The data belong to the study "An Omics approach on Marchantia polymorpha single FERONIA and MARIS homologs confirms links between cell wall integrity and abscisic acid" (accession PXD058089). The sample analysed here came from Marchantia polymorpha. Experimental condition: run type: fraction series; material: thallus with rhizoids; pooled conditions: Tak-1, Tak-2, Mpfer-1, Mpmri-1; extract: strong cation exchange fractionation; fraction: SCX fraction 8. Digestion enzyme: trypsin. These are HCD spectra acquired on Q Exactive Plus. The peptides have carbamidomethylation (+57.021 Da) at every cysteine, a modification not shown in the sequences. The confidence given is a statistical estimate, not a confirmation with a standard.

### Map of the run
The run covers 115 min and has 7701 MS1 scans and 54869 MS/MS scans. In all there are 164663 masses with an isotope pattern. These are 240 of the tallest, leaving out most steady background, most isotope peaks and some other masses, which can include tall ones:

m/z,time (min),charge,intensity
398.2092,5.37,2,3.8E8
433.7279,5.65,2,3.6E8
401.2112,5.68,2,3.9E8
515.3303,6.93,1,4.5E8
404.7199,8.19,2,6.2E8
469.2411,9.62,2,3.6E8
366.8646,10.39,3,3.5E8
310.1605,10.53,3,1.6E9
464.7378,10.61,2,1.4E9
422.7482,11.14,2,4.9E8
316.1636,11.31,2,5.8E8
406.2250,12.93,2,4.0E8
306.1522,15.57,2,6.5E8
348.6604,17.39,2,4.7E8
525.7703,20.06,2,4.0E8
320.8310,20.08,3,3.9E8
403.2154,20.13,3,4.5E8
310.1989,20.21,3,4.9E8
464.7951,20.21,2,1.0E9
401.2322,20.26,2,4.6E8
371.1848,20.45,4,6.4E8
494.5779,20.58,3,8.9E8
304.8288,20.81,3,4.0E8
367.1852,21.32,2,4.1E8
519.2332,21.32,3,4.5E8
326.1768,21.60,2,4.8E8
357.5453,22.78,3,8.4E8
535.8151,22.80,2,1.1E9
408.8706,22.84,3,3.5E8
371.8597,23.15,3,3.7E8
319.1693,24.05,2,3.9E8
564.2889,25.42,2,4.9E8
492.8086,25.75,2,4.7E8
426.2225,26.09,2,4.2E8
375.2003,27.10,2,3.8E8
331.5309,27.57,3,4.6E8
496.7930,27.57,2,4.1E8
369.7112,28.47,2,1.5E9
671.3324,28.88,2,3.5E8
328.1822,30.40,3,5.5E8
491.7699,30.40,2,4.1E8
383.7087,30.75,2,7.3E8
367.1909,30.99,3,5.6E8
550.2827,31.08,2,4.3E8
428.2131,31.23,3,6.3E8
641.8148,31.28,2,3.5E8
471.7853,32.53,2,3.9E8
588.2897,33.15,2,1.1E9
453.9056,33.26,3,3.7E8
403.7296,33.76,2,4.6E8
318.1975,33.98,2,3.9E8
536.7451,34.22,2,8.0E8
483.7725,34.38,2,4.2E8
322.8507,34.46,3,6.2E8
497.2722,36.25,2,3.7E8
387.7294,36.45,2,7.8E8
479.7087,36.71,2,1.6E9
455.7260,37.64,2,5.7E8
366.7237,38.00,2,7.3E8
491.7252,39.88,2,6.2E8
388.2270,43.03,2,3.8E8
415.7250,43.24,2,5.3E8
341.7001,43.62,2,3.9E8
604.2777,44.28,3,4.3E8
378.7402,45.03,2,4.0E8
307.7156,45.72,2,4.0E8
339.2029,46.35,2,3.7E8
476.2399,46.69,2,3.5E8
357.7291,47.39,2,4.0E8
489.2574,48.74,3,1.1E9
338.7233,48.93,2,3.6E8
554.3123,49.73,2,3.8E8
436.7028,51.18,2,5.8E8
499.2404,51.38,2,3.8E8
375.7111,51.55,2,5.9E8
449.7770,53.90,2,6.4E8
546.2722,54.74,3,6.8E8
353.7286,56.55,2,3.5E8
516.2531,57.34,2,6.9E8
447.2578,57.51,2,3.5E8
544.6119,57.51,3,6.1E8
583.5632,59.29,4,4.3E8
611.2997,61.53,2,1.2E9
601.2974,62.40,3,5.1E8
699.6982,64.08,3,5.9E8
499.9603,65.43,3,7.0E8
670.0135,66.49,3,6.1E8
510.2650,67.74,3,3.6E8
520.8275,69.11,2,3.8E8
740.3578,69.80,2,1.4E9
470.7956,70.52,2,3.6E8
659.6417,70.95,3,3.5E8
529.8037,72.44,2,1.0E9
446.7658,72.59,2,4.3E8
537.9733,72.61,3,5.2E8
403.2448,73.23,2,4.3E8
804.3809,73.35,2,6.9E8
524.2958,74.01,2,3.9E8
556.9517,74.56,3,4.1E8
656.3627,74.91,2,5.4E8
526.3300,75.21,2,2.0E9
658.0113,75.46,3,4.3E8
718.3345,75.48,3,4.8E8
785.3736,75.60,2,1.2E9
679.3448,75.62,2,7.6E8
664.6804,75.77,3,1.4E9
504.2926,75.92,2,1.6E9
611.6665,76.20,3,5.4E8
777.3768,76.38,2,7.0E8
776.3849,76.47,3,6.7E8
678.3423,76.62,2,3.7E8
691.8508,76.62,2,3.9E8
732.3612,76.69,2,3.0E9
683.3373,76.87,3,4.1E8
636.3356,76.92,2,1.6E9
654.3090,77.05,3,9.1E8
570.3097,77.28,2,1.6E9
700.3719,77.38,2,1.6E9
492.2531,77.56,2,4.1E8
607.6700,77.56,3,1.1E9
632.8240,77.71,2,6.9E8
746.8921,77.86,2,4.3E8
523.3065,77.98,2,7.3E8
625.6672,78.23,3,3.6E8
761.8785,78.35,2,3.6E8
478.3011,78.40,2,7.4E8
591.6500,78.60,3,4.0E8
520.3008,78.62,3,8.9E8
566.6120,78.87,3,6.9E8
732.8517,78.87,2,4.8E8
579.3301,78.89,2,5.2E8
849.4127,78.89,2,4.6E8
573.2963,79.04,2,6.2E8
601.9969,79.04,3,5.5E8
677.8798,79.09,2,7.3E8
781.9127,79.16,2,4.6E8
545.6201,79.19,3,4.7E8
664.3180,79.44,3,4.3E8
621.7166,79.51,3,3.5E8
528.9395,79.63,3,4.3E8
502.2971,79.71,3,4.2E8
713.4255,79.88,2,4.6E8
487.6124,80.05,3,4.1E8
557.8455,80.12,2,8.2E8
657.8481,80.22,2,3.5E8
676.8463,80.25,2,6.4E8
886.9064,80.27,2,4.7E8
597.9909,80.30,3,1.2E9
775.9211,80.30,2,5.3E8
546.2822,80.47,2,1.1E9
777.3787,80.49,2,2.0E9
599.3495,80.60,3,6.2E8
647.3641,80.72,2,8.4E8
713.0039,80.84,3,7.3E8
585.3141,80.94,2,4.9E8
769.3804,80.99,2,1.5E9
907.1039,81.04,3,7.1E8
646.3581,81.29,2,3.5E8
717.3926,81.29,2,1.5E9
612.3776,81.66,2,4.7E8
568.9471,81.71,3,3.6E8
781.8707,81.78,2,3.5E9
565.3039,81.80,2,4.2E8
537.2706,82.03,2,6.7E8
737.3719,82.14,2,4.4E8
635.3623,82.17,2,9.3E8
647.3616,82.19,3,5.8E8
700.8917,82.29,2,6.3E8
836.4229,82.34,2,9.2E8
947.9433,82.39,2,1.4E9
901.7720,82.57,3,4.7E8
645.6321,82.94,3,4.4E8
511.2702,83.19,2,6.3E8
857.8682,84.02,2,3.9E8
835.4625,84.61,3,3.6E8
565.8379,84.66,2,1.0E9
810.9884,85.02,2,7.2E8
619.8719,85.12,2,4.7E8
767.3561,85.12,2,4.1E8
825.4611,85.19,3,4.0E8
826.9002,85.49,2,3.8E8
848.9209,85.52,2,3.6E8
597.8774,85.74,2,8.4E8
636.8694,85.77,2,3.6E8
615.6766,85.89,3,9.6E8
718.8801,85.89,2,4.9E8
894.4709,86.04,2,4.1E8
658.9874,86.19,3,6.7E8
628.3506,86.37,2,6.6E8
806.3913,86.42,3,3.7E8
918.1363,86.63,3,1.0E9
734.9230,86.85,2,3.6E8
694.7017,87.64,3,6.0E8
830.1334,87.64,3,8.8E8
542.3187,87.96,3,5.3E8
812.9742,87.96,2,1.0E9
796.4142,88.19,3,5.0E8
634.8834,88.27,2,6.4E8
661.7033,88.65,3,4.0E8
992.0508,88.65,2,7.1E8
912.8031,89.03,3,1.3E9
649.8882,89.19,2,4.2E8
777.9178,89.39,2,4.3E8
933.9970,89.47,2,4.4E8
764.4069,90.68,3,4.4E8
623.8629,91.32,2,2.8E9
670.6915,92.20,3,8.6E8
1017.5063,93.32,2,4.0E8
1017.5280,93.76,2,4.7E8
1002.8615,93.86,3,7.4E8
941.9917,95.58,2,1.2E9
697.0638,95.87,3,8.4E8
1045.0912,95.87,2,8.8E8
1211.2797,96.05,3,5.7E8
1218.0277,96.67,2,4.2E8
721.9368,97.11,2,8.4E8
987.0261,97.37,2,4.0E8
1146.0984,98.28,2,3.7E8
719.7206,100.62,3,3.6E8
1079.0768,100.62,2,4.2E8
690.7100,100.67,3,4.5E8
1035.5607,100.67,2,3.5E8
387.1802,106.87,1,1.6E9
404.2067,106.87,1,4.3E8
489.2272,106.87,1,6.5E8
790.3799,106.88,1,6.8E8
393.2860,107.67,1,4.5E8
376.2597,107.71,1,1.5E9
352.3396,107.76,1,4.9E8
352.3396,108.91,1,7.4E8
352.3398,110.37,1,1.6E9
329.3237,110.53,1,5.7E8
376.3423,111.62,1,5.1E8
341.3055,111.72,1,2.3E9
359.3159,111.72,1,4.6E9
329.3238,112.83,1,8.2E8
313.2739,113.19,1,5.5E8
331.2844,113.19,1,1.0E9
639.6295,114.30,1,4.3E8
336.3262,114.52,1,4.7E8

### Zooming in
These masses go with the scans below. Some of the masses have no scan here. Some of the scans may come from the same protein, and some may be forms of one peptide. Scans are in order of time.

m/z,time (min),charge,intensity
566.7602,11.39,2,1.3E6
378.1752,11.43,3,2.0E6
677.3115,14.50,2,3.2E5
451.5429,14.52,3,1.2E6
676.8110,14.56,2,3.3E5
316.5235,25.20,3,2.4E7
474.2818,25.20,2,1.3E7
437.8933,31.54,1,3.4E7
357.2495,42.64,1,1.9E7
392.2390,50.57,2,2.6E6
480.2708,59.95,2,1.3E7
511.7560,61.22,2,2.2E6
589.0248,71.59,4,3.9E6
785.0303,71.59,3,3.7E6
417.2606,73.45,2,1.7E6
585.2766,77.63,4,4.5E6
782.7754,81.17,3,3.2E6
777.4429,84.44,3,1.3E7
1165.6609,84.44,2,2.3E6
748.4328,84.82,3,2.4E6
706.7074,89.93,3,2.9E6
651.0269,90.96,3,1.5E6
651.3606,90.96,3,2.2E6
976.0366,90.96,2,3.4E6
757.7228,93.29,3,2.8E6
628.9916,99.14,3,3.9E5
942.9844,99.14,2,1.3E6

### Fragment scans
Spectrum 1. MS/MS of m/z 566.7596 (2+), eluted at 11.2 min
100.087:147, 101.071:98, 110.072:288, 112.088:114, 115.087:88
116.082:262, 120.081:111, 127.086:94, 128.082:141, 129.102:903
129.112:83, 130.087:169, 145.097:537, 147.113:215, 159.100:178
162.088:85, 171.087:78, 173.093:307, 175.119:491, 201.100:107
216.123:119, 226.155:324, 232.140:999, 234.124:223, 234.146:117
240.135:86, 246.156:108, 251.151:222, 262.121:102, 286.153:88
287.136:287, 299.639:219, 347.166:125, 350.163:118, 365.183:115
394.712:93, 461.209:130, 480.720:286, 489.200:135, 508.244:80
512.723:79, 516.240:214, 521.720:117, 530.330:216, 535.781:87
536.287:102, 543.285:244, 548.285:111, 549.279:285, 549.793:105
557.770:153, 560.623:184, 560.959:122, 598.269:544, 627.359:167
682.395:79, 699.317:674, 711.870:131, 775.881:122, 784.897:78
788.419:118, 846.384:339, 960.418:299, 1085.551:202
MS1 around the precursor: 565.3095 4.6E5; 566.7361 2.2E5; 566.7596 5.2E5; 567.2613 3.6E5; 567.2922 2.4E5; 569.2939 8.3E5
First choice: TANFTHNDGR (confidence 99%)
From: UEV domain-containing protein (AXG93_4697s1290, A0A176VQB4)
Annotation:
- 175.119: y1
- 232.140: y2
- 347.166: y3
- 461.209: y4
- 598.269: y5
- 299.639: y5++
- 699.317: y6
- 350.163: y6++
- 846.384: y7
- 960.418: y8
- 480.720: y8++
- 516.240: y9++
- 173.093: b2
- 287.136: b3
- 145.097: a2
- 234.124: NF-CO internal
- 262.121: NF internal
- 110.072: Imm-H
- 112.088: Imm-R-NH3
- 120.081: Imm-F
- 129.112: Imm-R

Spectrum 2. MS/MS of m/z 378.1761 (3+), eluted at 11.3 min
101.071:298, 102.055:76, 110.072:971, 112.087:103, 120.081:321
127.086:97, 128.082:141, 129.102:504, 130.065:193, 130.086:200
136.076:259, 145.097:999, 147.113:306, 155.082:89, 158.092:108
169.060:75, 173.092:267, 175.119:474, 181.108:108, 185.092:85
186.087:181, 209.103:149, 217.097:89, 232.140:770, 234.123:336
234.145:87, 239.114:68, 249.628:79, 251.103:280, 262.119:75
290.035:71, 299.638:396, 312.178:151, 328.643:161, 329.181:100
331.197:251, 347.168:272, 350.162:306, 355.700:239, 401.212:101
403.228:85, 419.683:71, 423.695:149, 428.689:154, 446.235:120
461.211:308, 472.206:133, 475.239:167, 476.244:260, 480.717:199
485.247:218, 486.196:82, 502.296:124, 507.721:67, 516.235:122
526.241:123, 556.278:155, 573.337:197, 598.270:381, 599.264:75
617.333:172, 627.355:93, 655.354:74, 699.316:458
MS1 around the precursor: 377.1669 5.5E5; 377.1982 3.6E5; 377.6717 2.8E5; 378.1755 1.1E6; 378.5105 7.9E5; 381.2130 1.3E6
Same neutral mass as scan 1, at another charge and at about the same time. Shared peaks include that scan's y3, y4, y5, y5++, y6, y6++, y8++ and y9++.
First choice: TANFTHNDGR (confidence 99%)
From: UEV domain-containing protein (AXG93_4697s1290, A0A176VQB4)
Annotation:
- 175.119: y1
- 232.140: y2
- 347.168: y3
- 461.211: y4
- 598.270: y5
- 299.638: y5++
- 699.316: y6
- 350.162: y6++
- 423.695: y7++
- 480.717: y8++
- 516.235: y9++
- 173.092: b2
- 158.092: y1-NH3
- 472.206: y8-NH3++
- 507.721: y9-NH3++
- 155.082: b2-H2O
- 145.097: a2
- 186.087: AN internal
- 234.123: NF-CO internal
- 239.114: TH internal
- 262.119: NF internal
- 110.072: Imm-H
- 112.087: Imm-R-NH3
- 120.081: Imm-F

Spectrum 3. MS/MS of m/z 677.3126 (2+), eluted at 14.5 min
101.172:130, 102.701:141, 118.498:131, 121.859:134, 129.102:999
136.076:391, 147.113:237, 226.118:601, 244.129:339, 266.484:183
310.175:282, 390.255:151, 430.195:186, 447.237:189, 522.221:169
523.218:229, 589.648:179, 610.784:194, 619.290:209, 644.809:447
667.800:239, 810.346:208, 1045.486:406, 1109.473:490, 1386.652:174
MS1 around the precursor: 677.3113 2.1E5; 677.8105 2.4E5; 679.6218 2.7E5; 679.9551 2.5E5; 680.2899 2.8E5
First choice: DKGEIM(ox)SEHYK as its M+1 isotope (confidence 99%)
From: Leucine carboxyl methyltransferase 1 homolog (MARPO_0013s0063, A0A2R6XI96)
Annotation:
- 147.113: y1
- 310.175: y2
- 447.237: y3
- 810.346: y6
- 1109.473: y9
- 619.290: y10++
- 244.129: b2
- 430.195: b4
- 522.221: b9++
- 129.102: y1-H2O
- 610.784: y10-NH3++
- 226.118: b2-H2O
- 644.809: p-CH4SO++
- 667.800: p-H2O++
- 136.076: Imm-Y

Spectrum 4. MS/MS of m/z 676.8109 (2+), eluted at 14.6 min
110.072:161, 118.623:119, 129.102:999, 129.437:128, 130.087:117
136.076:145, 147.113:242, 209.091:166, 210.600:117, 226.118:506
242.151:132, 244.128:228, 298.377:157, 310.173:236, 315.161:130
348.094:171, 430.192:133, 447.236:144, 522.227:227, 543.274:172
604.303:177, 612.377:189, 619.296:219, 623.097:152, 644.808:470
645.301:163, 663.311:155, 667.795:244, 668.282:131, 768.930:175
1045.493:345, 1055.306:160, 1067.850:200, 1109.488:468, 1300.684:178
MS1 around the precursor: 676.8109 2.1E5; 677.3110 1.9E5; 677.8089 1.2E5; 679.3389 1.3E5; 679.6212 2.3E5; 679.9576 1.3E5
First choice: DKGEIM(ox)SEHYK (confidence 99%)
From: Leucine carboxyl methyltransferase 1 homolog (MARPO_0013s0063, A0A2R6XI96)
Annotation:
- 147.113: y1
- 310.173: y2
- 447.236: y3
- 663.311: y5
- 1109.488: y9
- 619.296: y10++
- 244.128: b2
- 430.192: b4
- 543.274: b5
- 522.227: b9++
- 129.102: y1-H2O
- 130.087: y1-NH3
- 645.301: y5-H2O
- 1045.493: y9-CH4SO
- 226.118: b2-H2O
- 644.808: p-CH4SO++
- 667.795: p-H2O++
- 110.072: Imm-H
- 136.076: Imm-Y

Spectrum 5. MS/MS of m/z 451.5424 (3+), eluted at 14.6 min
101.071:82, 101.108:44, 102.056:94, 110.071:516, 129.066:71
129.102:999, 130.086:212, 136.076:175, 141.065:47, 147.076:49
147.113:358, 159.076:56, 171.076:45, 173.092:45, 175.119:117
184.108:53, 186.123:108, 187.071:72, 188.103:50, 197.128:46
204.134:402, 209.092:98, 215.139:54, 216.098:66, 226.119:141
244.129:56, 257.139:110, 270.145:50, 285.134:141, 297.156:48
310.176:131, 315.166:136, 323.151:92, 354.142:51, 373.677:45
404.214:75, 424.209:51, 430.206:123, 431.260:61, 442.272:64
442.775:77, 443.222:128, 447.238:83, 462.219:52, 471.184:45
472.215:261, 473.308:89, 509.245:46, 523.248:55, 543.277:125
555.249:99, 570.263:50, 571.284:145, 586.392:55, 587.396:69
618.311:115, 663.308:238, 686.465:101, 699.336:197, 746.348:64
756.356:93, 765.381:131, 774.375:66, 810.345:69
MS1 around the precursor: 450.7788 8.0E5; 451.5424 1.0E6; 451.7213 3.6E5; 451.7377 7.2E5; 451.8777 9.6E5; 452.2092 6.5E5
Same neutral mass as scan 4, at another charge and at about the same time. The peaks in common include scan 4's b2, b5, y1, y2, y3 and y5.
First choice: DKGEIM(ox)SEHYK (confidence 99%)
From: Leucine carboxyl methyltransferase 1 homolog (MARPO_0013s0063, A0A2R6XI96)
Annotation:
- 147.113: y1
- 310.176: y2
- 447.238: y3
- 663.308: y5
- 810.345: y6
- 462.219: y7++
- 555.249: y9++
- 244.129: b2
- 543.277: b5
- 129.102: y1-H2O
- 130.086: y1-NH3
- 147.076: y2-NH3++
- 430.206: y3-NH3
- 323.151: y5-H2O++
- 746.348: y6-CH4SO
- 523.248: y9-CH4SO++
- 226.119: b2-H2O
- 297.156: KGE-H2O internal
- 315.166: KGE internal
- 354.142: SEH internal
- 101.108: Imm-K
- 102.056: Imm-E
- 110.071: Imm-H
- 136.076: Imm-Y

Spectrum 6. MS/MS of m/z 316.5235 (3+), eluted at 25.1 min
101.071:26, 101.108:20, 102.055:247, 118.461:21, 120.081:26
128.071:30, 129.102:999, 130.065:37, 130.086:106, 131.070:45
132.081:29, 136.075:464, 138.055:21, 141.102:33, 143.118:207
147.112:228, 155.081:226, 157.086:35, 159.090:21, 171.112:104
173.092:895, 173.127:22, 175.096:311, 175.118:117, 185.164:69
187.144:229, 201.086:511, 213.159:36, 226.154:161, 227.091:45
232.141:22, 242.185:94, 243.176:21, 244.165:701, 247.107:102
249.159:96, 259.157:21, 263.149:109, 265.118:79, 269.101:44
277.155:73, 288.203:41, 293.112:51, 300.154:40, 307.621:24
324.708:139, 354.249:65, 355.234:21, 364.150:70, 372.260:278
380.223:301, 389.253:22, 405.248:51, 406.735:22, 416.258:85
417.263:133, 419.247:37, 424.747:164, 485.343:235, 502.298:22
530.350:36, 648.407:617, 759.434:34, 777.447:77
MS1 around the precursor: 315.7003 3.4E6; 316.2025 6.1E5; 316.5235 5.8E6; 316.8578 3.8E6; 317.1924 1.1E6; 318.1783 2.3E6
First choice: VAEYLKPK (confidence 99%)
From: Metallo-beta-lactamase domain-containing protein (AXG93_4542s1120, A0A176W220)
Annotation:
- 147.112: y1
- 244.165: y2
- 372.260: y3
- 485.343: y4
- 243.176: y4++
- 648.407: y5
- 324.708: y5++
- 777.447: y6
- 424.747: y7++
- 171.112: b2
- 300.154: b3
- 129.102: y1-H2O
- 130.086: y1-NH3
- 226.154: y2-H2O
- 354.249: y3-H2O
- 355.234: y3-NH3
- 759.434: y6-H2O
- 380.223: y6-H2O++
- 143.118: a2
- 173.092: AE-CO internal
- 201.086: AE internal
- 242.185: LK internal
- 249.159: YL-CO internal
- 265.118: EY-CO internal
- 277.155: YL internal
- 293.112: EY internal
- 364.150: AEY internal
- 405.248: YLK internal
- 502.298: YLKP internal
- 101.108: Imm-K
- 102.055: Imm-E
- 136.075: Imm-Y

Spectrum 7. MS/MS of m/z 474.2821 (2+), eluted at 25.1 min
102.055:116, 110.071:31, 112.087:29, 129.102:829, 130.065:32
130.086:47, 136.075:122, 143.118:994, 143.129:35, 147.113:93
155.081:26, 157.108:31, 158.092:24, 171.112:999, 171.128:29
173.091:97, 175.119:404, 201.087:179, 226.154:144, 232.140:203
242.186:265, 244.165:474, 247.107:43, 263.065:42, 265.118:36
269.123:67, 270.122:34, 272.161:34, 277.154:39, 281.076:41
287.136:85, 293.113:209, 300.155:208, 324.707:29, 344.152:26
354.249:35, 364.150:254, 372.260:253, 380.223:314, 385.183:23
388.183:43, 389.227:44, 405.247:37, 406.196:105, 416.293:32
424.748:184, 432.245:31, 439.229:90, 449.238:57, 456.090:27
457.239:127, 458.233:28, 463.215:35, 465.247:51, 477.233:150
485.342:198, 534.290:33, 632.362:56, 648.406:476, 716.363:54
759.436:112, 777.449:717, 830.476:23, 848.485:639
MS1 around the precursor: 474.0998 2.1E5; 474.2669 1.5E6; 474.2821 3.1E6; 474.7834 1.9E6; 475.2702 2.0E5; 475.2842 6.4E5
The same neutral mass as scan 6, in a different charge state and at about the same time. Shared peaks include scan 6's y1, y2, y3, y4, y5, y5++, y6 and y7++.
First choice: VAEYLKPK (confidence 99%)
From: Metallo-beta-lactamase domain-containing protein (AXG93_4542s1120, A0A176W220)
Annotation:
- 147.113: y1
- 244.165: y2
- 372.260: y3
- 485.342: y4
- 648.406: y5
- 324.707: y5++
- 777.449: y6
- 389.227: y6++
- 848.485: y7
- 424.748: y7++
- 171.112: b2
- 300.155: b3
- 463.215: b4
- 129.102: y1-H2O
- 130.086: y1-NH3
- 226.154: y2-H2O
- 354.249: y3-H2O
- 759.436: y6-H2O
- 380.223: y6-H2O++
- 830.476: y7-H2O
- 143.118: a2
- 272.161: a3
- 173.091: AE-CO internal
- 201.087: AE internal
- 242.186: LK internal
- 265.118: EY-CO internal
- 277.154: YL internal
- 293.113: EY internal
- 364.150: AEY internal
- 388.183: EYL-H2O internal
- 405.247: YLK internal
- 406.196: EYL internal
- 477.233: AEYL internal
- 534.290: EYLK internal
- 102.055: Imm-E
- 136.075: Imm-Y

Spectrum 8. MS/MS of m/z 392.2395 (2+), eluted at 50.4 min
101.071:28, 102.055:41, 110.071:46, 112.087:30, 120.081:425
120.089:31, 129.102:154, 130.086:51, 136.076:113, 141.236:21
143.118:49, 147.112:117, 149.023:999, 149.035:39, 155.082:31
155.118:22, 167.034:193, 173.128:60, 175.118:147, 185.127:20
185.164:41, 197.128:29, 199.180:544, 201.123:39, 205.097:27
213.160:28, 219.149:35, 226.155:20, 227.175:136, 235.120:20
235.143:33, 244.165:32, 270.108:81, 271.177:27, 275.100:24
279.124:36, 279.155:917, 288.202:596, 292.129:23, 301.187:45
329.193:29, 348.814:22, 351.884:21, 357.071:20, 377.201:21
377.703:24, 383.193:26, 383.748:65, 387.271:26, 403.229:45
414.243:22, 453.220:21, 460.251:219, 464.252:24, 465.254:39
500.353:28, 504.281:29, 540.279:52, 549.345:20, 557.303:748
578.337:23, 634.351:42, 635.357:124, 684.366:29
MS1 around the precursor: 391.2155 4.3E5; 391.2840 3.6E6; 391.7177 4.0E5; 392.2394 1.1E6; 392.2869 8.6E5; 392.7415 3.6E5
First choice: LLPGDLR (confidence 95%)
From: Leucine carboxyl methyltransferase 1 homolog (MARPO_0013s0063, A0A2R6XI96)
Annotation:
- 175.118: y1
- 288.202: y2
- 403.229: y3
- 460.251: y4
- 557.303: y5
- 279.155: y5++
- 227.175: b2
- 271.177: y2-NH3
- 540.279: y5-NH3
- 199.180: a2
- 155.082: PG internal
- 270.108: PGD internal
- 383.193: LPGD internal
- 112.087: Imm-R-NH3

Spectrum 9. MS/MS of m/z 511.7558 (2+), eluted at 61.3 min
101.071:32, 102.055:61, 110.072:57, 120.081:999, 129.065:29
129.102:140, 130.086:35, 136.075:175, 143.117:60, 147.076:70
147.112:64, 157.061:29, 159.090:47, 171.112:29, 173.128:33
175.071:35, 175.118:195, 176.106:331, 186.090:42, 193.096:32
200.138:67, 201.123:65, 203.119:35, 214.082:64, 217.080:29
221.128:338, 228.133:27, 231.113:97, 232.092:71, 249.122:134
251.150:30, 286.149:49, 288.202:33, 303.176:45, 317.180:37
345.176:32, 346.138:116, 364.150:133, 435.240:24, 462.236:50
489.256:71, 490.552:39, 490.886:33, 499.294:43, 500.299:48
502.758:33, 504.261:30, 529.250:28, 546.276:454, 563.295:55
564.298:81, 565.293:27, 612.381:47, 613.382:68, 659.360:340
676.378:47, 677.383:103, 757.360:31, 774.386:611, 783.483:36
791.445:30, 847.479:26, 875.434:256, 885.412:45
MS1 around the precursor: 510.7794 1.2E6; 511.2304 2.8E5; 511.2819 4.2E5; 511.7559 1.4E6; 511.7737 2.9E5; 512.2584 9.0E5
First choice: FTDLGWQR (confidence 99%)
From: Leucine carboxyl methyltransferase 1 homolog (MARPO_0013s0063, A0A2R6XI96)
Annotation:
- 175.118: y1
- 303.176: y2
- 489.256: y3
- 546.276: y4
- 659.360: y5
- 774.386: y6
- 875.434: y7
- 249.122: b2
- 364.150: b3
- 286.149: y2-NH3
- 529.250: y4-NH3
- 757.360: y6-NH3
- 231.113: b2-H2O
- 346.138: b3-H2O
- 221.128: a2
- 143.117: LG-CO internal
- 171.112: LG internal
- 217.080: TD internal
- 101.071: Imm-Q
- 120.081: Imm-F
- 159.090: Imm-W
Likely interfering peptide: SSGLLQM(ox)LR, charge 2, m/z 510.78; its peaks: b2 175.071, b3 232.092, y2 288.202, b4 345.176, y3 435.240, y4 563.295, y5 676.378

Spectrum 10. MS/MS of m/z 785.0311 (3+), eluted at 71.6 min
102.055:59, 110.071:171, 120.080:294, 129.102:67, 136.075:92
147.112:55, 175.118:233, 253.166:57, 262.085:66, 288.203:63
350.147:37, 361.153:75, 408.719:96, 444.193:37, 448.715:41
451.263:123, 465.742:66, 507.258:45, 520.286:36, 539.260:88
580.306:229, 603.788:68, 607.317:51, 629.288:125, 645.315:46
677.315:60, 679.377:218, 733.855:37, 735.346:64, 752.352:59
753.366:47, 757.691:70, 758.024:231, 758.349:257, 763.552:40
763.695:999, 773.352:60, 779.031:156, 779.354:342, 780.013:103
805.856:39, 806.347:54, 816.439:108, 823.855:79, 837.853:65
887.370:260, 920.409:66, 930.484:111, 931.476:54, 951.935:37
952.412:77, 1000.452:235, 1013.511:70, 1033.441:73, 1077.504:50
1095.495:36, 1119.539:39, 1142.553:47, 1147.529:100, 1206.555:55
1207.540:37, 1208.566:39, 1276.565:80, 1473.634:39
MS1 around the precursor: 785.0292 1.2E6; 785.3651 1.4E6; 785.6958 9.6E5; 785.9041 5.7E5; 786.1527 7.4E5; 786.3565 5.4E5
First choice: LRDEDEELFEM(ox)NHVEYIR (confidence 99%)
From: Importin N-terminal domain-containing protein (AXG93_3678s1050, A0A176W7M5)
Annotation:
- 175.118: y1
- 288.203: y2
- 451.263: y3
- 580.306: y4
- 679.377: y5
- 816.439: y6
- 408.719: y6++
- 930.484: y7
- 465.742: y7++
- 1077.504: y8
- 539.260: y8++
- 1206.555: y9
- 603.788: y9++
- 677.315: y10++
- 733.855: y11++
- 920.409: y14++
- 629.288: b5
- 887.370: b7
- 444.193: b7++
- 1000.452: b8
- 1147.529: b9
- 1276.565: b10
- 837.853: b13++
- 1033.441: b16++
- 1013.511: y8-CH4SO
- 507.258: y8-CH4SO++
- 1142.553: y9-CH4SO
- 645.315: y10-CH4SO++
- 253.166: b2-NH3
- 763.695: p-CH4SO+++
- 779.031: p-H2O+++
- 779.354: p-NH3+++
- 262.085: M(ox)N internal
- 102.055: Imm-E
- 110.071: Imm-H
- 120.080: Imm-F
- 136.075: Imm-Y

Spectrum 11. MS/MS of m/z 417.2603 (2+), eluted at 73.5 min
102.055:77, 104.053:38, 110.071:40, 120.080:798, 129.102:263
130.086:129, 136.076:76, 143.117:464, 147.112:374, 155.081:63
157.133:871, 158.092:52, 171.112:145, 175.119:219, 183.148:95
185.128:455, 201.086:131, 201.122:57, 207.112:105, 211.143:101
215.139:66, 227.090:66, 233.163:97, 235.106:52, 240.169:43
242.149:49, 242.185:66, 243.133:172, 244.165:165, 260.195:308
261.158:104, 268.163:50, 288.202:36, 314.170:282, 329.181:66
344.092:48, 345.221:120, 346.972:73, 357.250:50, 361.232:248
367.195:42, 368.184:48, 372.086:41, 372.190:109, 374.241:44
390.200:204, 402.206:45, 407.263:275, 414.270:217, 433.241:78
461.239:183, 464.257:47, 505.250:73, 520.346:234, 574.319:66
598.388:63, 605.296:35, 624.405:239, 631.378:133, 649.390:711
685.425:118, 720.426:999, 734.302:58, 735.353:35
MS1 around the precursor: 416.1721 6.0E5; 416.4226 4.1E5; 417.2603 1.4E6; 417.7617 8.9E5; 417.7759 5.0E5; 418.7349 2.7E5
First choice: LAELFLK (confidence 99%)
From: Importin N-terminal domain-containing protein (AXG93_3678s1050, A0A176W7M5)
Annotation:
- 147.112: y1
- 260.195: y2
- 407.263: y3
- 520.346: y4
- 649.390: y5
- 720.426: y6
- 185.128: b2
- 314.170: b3
- 574.319: b5
- 129.102: y1-H2O
- 130.086: y1-NH3
- 242.185: y2-H2O
- 631.378: y5-H2O
- 157.133: a2
- 201.086: AE internal
- 215.139: EL-CO internal
- 233.163: LF-CO internal
- 243.133: EL internal
- 261.158: LF internal
- 372.190: ELF-H2O internal
- 374.241: LFL internal
- 390.200: ELF internal
- 461.239: AELF internal
- 102.055: Imm-E
- 120.080: Imm-F

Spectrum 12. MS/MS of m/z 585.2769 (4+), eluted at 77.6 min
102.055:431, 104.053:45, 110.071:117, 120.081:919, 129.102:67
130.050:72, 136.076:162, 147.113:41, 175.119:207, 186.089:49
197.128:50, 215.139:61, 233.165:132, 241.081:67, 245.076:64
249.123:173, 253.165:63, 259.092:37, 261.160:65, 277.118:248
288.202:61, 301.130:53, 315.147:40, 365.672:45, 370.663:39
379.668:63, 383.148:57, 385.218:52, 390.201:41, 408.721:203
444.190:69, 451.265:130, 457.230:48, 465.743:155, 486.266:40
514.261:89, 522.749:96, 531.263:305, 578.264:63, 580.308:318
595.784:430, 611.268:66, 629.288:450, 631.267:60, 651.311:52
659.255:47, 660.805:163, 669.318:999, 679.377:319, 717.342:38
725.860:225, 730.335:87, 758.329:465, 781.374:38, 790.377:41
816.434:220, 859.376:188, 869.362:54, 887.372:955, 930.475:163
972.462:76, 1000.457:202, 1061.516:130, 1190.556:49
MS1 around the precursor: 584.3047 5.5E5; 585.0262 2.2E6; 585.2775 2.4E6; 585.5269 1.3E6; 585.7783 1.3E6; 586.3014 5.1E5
First choice: LRDEDEELFEMNHVEYIR as its M+1 isotope (confidence 99%)
From: Importin N-terminal domain-containing protein (AXG93_3678s1050, A0A176W7M5)
Annotation:
- 175.119: y1
- 288.202: y2
- 451.265: y3
- 580.308: y4
- 679.377: y5
- 816.434: y6
- 408.721: y6++
- 930.475: y7
- 465.743: y7++
- 1061.516: y8
- 531.263: y8++
- 1190.556: y9
- 595.784: y9++
- 669.318: y10++
- 725.860: y11++
- 790.377: y12++
- 385.218: b3
- 514.261: b4
- 629.288: b5
- 315.147: b5++
- 758.329: b6
- 379.668: b6++
- 887.372: b7
- 444.190: b7++
- 1000.457: b8
- 457.230: y7-NH3++
- 522.749: y8-NH3++
- 660.805: y10-NH3++
- 717.342: y11-NH3++
- 781.374: y12-H2O++
- 253.165: b2-NH3
- 249.123: b4-NH3++
- 370.663: b6-H2O++
- 869.362: b7-H2O
- 486.266: a4
- 730.335: a6
- 859.376: a7
- 972.462: a8
- 233.165: LF-CO internal
- 241.081: EE-H2O internal
- 245.076: DE internal
- 259.092: EE internal
- 261.160: LF internal
- 277.118: FE internal
- 383.148: MNH internal
- 390.201: ELF internal
- 102.055: Imm-E
- 104.053: Imm-M
- 110.071: Imm-H
- 120.081: Imm-F
- 136.076: Imm-Y

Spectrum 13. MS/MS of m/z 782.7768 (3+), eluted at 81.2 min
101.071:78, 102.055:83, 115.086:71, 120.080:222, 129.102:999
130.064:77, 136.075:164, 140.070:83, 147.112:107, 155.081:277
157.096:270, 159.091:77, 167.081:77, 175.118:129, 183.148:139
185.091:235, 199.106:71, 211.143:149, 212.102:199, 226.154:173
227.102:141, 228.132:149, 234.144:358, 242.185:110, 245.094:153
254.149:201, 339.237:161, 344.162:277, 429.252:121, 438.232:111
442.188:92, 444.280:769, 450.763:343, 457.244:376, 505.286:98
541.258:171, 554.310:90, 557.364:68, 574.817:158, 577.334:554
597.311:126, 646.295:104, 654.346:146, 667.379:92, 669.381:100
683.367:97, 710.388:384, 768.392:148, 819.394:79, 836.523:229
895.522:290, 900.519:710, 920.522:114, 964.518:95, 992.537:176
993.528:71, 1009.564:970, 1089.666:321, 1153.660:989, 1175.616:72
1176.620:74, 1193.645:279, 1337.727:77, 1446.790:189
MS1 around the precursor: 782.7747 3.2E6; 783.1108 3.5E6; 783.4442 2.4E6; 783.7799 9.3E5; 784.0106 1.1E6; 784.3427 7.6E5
First choice: KLPNTEVLNPSPGVPM(ox)VIPIKS (confidence 90%)
From: Metallo-beta-lactamase domain-containing protein (AXG93_4542s1120, A0A176W220)
Annotation:
- 234.144: y2
- 444.280: y4
- 557.364: y5
- 900.519: y8
- 450.763: y8++
- 1153.660: y11
- 577.334: y11++
- 669.381: y13++
- 242.185: b2
- 339.237: b3
- 683.367: b6
- 895.522: b8
- 1009.564: b9
- 505.286: b9++
- 1193.645: b11
- 1446.790: b14
- 836.523: y8-CH4SO
- 1089.666: y11-CH4SO
- 992.537: b9-NH3
- 1176.620: b11-NH3
- 129.102: GV-CO internal
- 155.081: PG internal
- 157.096: GV internal
- 167.081: PS-H2O internal
- 183.148: LP-CO internal
- 185.091: PS internal
- 211.143: LP internal
- 212.102: PN internal
- 228.132: LN internal
- 245.094: PM(ox) internal
- 254.149: PGV internal
- 344.162: VPM(ox) internal
- 438.232: PSPGV internal
- 442.188: PNTE internal
- 457.244: PM(ox)VI internal
- 541.258: PNTEV internal
- 654.346: PNTEVL internal
- 667.379: PM(ox)VIPI internal
- 102.055: Imm-E

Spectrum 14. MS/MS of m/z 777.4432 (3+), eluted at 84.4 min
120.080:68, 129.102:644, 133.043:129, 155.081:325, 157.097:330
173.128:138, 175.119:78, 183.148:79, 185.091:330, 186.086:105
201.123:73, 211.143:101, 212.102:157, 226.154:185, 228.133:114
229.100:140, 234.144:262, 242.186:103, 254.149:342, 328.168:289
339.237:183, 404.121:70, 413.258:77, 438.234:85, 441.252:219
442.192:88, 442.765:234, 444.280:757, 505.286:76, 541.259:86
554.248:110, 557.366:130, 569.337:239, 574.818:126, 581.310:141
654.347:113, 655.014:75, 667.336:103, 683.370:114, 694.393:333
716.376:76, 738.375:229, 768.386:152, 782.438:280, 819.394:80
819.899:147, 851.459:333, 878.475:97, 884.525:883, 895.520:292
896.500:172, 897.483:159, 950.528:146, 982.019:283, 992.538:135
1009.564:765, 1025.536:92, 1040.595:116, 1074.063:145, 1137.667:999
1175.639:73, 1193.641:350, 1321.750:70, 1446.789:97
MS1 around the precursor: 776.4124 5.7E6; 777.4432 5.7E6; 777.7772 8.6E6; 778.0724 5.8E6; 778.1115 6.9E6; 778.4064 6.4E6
Against scan 13, this peptide measures about 16.00 Da lighter. Shared peaks include that scan's b8, b9, b9++, b11, b14, y2, y4 and y5. Shifted by that mass, divided by the ion's charge: that scan's y8 to 884.525, y8++ to 442.765, y11 to 1137.667, y11++ to 569.337.
First choice: KLPNTEVLNPSPGVPMVIPIKS (confidence 99%)
From: Metallo-beta-lactamase domain-containing protein (AXG93_4542s1120, A0A176W220)
Annotation:
- 234.144: y2
- 444.280: y4
- 557.366: y5
- 884.525: y8
- 442.765: y8++
- 1137.667: y11
- 569.337: y11++
- 1321.750: y13
- 242.186: b2
- 339.237: b3
- 683.370: b6
- 782.438: b7
- 895.520: b8
- 1009.564: b9
- 505.286: b9++
- 1193.641: b11
- 1446.789: b14
- 992.538: b19++
- 1175.639: b11-H2O
- 878.475: b17-H2O++
- 129.102: GV-CO internal
- 155.081: PG internal
- 157.097: GV internal
- 183.148: LP-CO internal
- 185.091: PS internal
- 211.143: LP internal
- 212.102: PN internal
- 228.133: LN internal
- 229.100: PM internal
- 254.149: PGV internal
- 328.168: VPM internal
- 438.234: PSPGV internal
- 441.252: PMVI internal
- 442.192: PNTE internal
- 541.259: PNTEV internal
- 581.310: PGVPMV internal
- 654.347: PNTEVL internal

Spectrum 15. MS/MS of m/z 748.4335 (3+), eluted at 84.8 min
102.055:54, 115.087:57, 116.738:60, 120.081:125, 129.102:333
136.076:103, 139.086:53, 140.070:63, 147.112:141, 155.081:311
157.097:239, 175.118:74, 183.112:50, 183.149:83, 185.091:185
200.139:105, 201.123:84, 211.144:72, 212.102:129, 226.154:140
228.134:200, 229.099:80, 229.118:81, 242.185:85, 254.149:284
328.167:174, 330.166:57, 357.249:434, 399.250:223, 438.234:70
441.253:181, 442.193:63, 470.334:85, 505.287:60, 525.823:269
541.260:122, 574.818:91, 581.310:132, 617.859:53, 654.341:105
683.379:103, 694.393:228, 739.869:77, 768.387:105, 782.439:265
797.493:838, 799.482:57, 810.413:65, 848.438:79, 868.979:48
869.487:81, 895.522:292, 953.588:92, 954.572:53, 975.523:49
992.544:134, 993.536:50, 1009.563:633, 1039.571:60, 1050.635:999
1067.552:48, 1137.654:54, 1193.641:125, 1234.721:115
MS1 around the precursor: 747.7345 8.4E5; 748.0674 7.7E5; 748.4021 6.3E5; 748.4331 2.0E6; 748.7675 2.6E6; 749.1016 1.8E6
Compared with scan 14, this peptide measures about 87.03 Da lighter. Shared peaks include that scan's b2, b6, b7, b8, b9, b9++, b11 and b19++. Moved by the same mass, divided by the ion's charge: that scan's y2 to 147.112 (y1 here), y4 to 357.249 (y3 here), y5 to 470.334 (y4 here), y8 to 797.493 (y7 here), y8++ to 399.250 (y7++ here).
First choice: KLPNTEVLNPSPGVPMVIPIK (confidence 99%)
From: Metallo-beta-lactamase domain-containing protein (AXG93_4542s1120, A0A176W220)
Annotation:
- 147.112: y1
- 357.249: y3
- 470.334: y4
- 797.493: y7
- 399.250: y7++
- 953.588: y9
- 1050.635: y10
- 525.823: y10++
- 1137.654: y11
- 1234.721: y12
- 617.859: y12++
- 242.185: b2
- 683.379: b6
- 782.439: b7
- 895.522: b8
- 1009.563: b9
- 505.287: b9++
- 1193.641: b11
- 992.544: b19++
- 129.102: y1-H2O
- 155.081: PG internal
- 157.097: GV internal
- 183.149: LP-CO internal
- 185.091: PS internal
- 200.139: LN-CO internal
- 201.123: EV-CO internal
- 211.144: LP internal
- 212.102: PN internal
- 228.134: LN internal
- 229.099: PM internal
- 229.118: EV internal
- 254.149: PGV internal
- 328.167: VPM internal
- 330.166: TEV internal
- 438.234: PSPGV internal
- 441.253: PMVI internal
- 442.193: PNTE internal
- 541.260: PNTEV internal
- 581.310: PGVPMV internal
- 654.341: PNTEVL internal
- 102.055: Imm-E

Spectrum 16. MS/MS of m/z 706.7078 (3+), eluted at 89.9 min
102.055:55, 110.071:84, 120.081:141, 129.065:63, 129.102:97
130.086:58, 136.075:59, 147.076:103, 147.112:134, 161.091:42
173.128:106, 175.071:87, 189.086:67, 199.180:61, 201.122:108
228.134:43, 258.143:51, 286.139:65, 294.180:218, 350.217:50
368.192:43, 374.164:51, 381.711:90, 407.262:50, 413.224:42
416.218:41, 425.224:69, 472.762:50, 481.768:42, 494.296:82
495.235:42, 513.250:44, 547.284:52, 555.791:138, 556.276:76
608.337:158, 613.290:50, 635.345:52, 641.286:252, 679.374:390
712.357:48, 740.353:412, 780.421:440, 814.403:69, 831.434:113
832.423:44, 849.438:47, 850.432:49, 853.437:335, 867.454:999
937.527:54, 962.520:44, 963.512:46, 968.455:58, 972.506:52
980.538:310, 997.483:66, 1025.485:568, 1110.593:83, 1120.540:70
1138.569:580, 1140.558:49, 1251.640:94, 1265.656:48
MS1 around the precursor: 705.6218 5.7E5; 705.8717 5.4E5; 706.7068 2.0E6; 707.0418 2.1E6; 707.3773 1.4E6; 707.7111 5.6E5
First choice: SSTDLHVIN(deam)GILSTANSIFK (confidence 99%)
From: Importin N-terminal domain-containing protein (AXG93_3678s1050, A0A176W7M5)
Annotation:
- 147.112: y1
- 294.180: y2
- 407.262: y3
- 494.296: y4
- 608.337: y5
- 679.374: y6
- 780.421: y7
- 867.454: y8
- 980.538: y9
- 1265.656: y12
- 175.071: b2
- 641.286: b6
- 740.353: b7
- 853.437: b8
- 968.455: b9
- 1025.485: b10
- 513.250: b10++
- 1138.569: b11
- 129.102: y1-H2O
- 130.086: y1-NH3
- 381.711: y7-H2O++
- 849.438: y8-H2O
- 850.432: y8-NH3
- 425.224: y8-H2O++
- 962.520: y9-H2O
- 963.512: y9-NH3
- 481.768: y9-H2O++
- 147.076: a2
- 613.290: a6
- 712.357: a7
- 161.091: ST-CO internal
- 173.128: LS-CO internal
- 189.086: ST internal
- 201.122: LS internal
- 286.139: IN(deam)G internal
- 350.217: LHV internal
- 374.164: STAN internal
- 110.071: Imm-H
- 120.081: Imm-F

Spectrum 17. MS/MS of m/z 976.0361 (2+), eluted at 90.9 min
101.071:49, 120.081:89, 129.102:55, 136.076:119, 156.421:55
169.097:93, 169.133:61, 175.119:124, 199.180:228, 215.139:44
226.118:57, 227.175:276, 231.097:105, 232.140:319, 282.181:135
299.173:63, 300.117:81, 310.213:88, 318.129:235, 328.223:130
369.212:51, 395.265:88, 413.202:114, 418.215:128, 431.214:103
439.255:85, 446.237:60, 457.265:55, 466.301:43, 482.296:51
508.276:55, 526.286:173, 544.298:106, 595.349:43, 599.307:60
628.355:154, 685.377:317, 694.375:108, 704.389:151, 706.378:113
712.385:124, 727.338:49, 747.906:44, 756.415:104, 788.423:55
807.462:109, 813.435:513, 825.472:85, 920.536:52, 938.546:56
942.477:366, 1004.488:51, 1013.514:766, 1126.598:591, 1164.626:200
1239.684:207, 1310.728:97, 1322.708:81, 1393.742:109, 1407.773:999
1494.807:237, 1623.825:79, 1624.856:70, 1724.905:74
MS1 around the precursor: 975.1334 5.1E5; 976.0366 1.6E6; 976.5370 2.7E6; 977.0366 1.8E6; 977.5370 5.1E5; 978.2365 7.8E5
First choice: LLTESPALLAEGAGPLWGR (confidence 99%)
From: Importin N-terminal domain-containing protein (AXG93_3678s1050, A0A176W7M5)
Annotation:
- 175.119: y1
- 232.140: y2
- 418.215: y3
- 628.355: y5
- 685.377: y6
- 756.415: y7
- 813.435: y8
- 942.477: y9
- 1013.514: y10
- 1126.598: y11
- 1239.684: y12
- 1310.728: y13
- 1407.773: y14
- 704.389: y14++
- 1494.807: y15
- 747.906: y15++
- 1724.905: y17
- 227.175: b2
- 328.223: b3
- 457.265: b4
- 544.298: b5
- 712.385: b7
- 825.472: b8
- 938.546: b9
- 310.213: b3-H2O
- 439.255: b4-H2O
- 526.286: b5-H2O
- 694.375: b7-H2O
- 807.462: b8-H2O
- 920.536: b9-H2O
- 199.180: a2
- 169.097: PA internal
- 215.139: LT internal
- 226.118: AGP internal
- 231.097: TE internal
- 282.181: PAL internal
- 300.117: TES-H2O internal
- 318.129: TES internal
- 369.212: SPAL internal
- 395.265: PALL internal
- 431.214: LTES internal
- 466.301: PALLA internal

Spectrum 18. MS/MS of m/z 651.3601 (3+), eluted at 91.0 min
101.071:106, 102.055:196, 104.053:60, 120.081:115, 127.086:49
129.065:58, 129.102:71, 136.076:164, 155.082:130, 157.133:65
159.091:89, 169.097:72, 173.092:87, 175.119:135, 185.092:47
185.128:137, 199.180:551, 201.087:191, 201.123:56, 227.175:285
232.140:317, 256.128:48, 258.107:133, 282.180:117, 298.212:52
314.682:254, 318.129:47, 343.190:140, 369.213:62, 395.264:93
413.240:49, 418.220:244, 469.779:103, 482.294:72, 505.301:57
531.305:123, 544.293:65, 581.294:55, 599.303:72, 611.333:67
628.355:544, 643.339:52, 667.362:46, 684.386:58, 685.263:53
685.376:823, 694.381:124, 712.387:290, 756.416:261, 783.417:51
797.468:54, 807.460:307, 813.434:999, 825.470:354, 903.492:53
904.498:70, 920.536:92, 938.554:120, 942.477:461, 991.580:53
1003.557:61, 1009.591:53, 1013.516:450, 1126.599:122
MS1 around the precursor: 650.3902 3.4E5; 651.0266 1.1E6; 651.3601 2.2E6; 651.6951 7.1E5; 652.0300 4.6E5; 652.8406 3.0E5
First choice: LLTESPALLAEGAGPLWGR as its M+1 isotope (confidence 99%)
From: Importin N-terminal domain-containing protein (AXG93_3678s1050, A0A176W7M5)
Annotation:
- 175.119: y1
- 232.140: y2
- 418.220: y3
- 531.305: y4
- 628.355: y5
- 314.682: y5++
- 685.376: y6
- 343.190: y6++
- 756.416: y7
- 813.434: y8
- 942.477: y9
- 1013.516: y10
- 1126.599: y11
- 227.175: b2
- 544.293: b5
- 712.387: b7
- 825.470: b8
- 938.554: b9
- 1009.591: b10
- 611.333: y5-NH3
- 694.381: b7-H2O
- 807.460: b8-H2O
- 920.536: b9-H2O
- 991.580: b10-H2O
- 199.180: a2
- 101.071: GA-CO internal
- 127.086: GP-CO internal
- 129.065: GA internal
- 155.082: GP internal
- 157.133: AL-CO internal
- 169.097: PA internal
- 173.092: AE-CO internal
- 185.092: SP internal
- 185.128: AL internal
- 201.087: AE internal
- 256.128: SPA internal
- 258.107: AEG internal
- 282.180: PAL internal
- 298.212: ALL internal
- 318.129: TES internal
- 369.213: SPAL internal
- 395.264: PALL internal
- 102.055: Imm-E
- 159.091: Imm-W

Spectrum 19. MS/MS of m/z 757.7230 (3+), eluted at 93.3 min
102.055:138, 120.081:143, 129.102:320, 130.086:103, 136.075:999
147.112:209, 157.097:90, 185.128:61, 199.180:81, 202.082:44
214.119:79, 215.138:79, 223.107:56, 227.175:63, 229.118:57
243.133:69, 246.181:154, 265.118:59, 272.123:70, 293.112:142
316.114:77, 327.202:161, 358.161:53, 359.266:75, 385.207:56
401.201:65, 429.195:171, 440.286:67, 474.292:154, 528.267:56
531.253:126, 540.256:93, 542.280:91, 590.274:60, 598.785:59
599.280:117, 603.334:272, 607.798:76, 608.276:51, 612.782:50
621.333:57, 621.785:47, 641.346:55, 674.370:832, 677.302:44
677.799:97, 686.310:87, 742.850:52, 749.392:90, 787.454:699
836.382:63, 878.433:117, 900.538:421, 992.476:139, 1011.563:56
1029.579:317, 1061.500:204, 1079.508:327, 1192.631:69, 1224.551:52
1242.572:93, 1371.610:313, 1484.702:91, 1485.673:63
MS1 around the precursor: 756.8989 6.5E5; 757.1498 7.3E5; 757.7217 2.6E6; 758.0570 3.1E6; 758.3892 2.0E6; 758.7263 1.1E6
First choice: GVDLVHGAENSYELLAEDLVK (confidence 99%)
From: DNL-type domain-containing protein (AXG93_961s1110, A0A176VRV1)
Annotation:
- 147.112: y1
- 246.181: y2
- 359.266: y3
- 474.292: y4
- 603.334: y5
- 674.370: y6
- 787.454: y7
- 900.538: y8
- 1029.579: y9
- 1192.631: y10
- 157.097: b2
- 272.123: b3
- 385.207: b4
- 621.333: b6
- 749.392: b8
- 878.433: b9
- 992.476: b10
- 1079.508: b11
- 540.256: b11++
- 1242.572: b12
- 621.785: b12++
- 1371.610: b13
- 686.310: b13++
- 1484.702: b14
- 742.850: b14++
- 130.086: y1-NH3
- 1011.563: y9-H2O
- 1061.500: b11-H2O
- 531.253: b11-H2O++
- 1224.551: b12-H2O
- 612.782: b12-H2O++
- 677.302: b13-H2O++
- 677.799: b13-NH3++
- 129.102: a2
- 185.128: LA internal
- 199.180: LL-CO internal
- 202.082: NS internal
- 215.138: EL-CO internal
- 227.175: LL internal
- 229.118: DL internal
- 243.133: EL internal
- 265.118: YE-CO internal
- 293.112: YE internal
- 316.114: AED internal
- 358.161: EDL internal
- 429.195: LAED internal
- 102.055: Imm-E
- 136.075: Imm-Y

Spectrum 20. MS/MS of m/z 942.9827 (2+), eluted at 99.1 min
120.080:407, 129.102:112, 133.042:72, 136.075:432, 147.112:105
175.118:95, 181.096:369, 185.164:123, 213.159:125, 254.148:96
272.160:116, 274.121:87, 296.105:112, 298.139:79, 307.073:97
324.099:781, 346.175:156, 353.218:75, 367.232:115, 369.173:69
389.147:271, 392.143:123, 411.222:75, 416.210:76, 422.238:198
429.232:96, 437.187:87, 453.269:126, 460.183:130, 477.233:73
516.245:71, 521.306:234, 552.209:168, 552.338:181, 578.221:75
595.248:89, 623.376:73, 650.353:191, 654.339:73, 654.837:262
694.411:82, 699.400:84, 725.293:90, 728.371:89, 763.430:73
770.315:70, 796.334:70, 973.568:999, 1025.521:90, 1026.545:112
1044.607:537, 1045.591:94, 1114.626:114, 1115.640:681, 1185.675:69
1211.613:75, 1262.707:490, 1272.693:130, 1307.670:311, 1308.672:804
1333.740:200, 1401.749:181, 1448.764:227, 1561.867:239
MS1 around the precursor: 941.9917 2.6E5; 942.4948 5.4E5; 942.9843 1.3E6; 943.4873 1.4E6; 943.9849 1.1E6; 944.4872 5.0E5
First choice: YCLDAFAAPLLEVFQK (confidence 99%)
From: Importin N-terminal domain-containing protein (AXG93_3678s1050, A0A176W7M5)
Annotation:
- 147.112: y1
- 422.238: y3
- 521.306: y4
- 650.353: y5
- 763.430: y6
- 973.568: y8
- 1044.607: y9
- 1115.640: y10
- 1262.707: y11
- 1333.740: y12
- 1448.764: y13
- 1561.867: y14
- 324.099: b2
- 437.187: b3
- 552.209: b4
- 770.315: b6
- 129.102: y1-H2O
- 296.105: a2
- 274.121: CL internal
- 353.218: AAPL internal
- 389.147: CLD internal
- 453.269: PLLE internal
- 460.183: CLDA internal
- 552.338: PLLEV internal
- 699.400: PLLEVF internal
- 120.080: Imm-F
- 133.042: Imm-C(cam)
- 136.075: Imm-Y

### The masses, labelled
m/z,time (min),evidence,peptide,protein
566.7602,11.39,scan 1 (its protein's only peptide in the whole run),TANFTHNDGR,UEV domain-containing protein (A0A176VQB4) (rests on one peptide)
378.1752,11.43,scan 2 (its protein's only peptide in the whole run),TANFTHNDGR,UEV domain-containing protein (A0A176VQB4) (rests on one peptide)
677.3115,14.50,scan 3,DKGEIM(ox)SEHYK as its M+1 isotope,Leucine carboxyl methyltransferase 1 homolog (A0A2R6XI96)
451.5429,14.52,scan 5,DKGEIM(ox)SEHYK,Leucine carboxyl methyltransferase 1 homolog (A0A2R6XI96)
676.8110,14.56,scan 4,DKGEIM(ox)SEHYK,Leucine carboxyl methyltransferase 1 homolog (A0A2R6XI96)
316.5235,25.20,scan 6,VAEYLKPK,Metallo-beta-lactamase domain-containing protein (A0A176W220)
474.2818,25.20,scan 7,VAEYLKPK,Metallo-beta-lactamase domain-containing protein (A0A176W220)
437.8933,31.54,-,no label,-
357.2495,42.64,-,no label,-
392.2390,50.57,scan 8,LLPGDLR,Leucine carboxyl methyltransferase 1 homolog (A0A2R6XI96)
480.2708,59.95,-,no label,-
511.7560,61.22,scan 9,FTDLGWQR,Leucine carboxyl methyltransferase 1 homolog (A0A2R6XI96)
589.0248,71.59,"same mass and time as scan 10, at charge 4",LRDEDEELFEM(ox)NHVEYIR,Importin N-terminal domain-containing protein (A0A176W7M5)
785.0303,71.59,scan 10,LRDEDEELFEM(ox)NHVEYIR,Importin N-terminal domain-containing protein (A0A176W7M5)
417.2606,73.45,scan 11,LAELFLK,Importin N-terminal domain-containing protein (A0A176W7M5)
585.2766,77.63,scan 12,LRDEDEELFEMNHVEYIR as its M+1 isotope,Importin N-terminal domain-containing protein (A0A176W7M5)
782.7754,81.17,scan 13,KLPNTEVLNPSPGVPM(ox)VIPIKS,Metallo-beta-lactamase domain-containing protein (A0A176W220)
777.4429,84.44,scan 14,KLPNTEVLNPSPGVPMVIPIKS,Metallo-beta-lactamase domain-containing protein (A0A176W220)
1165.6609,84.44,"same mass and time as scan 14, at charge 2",KLPNTEVLNPSPGVPMVIPIKS,Metallo-beta-lactamase domain-containing protein (A0A176W220)
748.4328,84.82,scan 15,KLPNTEVLNPSPGVPMVIPIK,Metallo-beta-lactamase domain-containing protein (A0A176W220)
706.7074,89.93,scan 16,SSTDLHVIN(deam)GILSTANSIFK,Importin N-terminal domain-containing protein (A0A176W7M5)
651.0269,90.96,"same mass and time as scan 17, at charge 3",LLTESPALLAEGAGPLWGR,Importin N-terminal domain-containing protein (A0A176W7M5)
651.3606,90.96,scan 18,LLTESPALLAEGAGPLWGR as its M+1 isotope,Importin N-terminal domain-containing protein (A0A176W7M5)
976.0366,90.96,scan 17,LLTESPALLAEGAGPLWGR,Importin N-terminal domain-containing protein (A0A176W7M5)
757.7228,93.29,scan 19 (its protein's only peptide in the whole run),GVDLVHGAENSYELLAEDLVK,DNL-type domain-containing protein (A0A176VRV1) (rests on one peptide)
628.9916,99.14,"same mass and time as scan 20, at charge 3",YCLDAFAAPLLEVFQK,Importin N-terminal domain-containing protein (A0A176W7M5)
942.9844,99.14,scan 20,YCLDAFAAPLLEVFQK,Importin N-terminal domain-containing protein (A0A176W7M5)

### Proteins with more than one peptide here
- Scans 3, 4, 5, 8 and 9: 3 peptides of Leucine carboxyl methyltransferase 1 homolog (MARPO_0013s0063, A0A2R6XI96). These scans cover residues 140-157 and 252-259 of its 321 residues.
- Scans 6, 7, 13, 14 and 15: 3 peptides of Metallo-beta-lactamase domain-containing protein (AXG93_4542s1120, A0A176W220). These scans cover residues 303-310 and 346-367 of its 367 residues.
- Scans 10, 11, 12, 16, 17, 18 and 20: 5 peptides of Importin N-terminal domain-containing protein (AXG93_3678s1050, A0A176W7M5). These scans cover residues 28-34, 144-163, 180-195, 358-375 and 842-860 of its 1020 residues.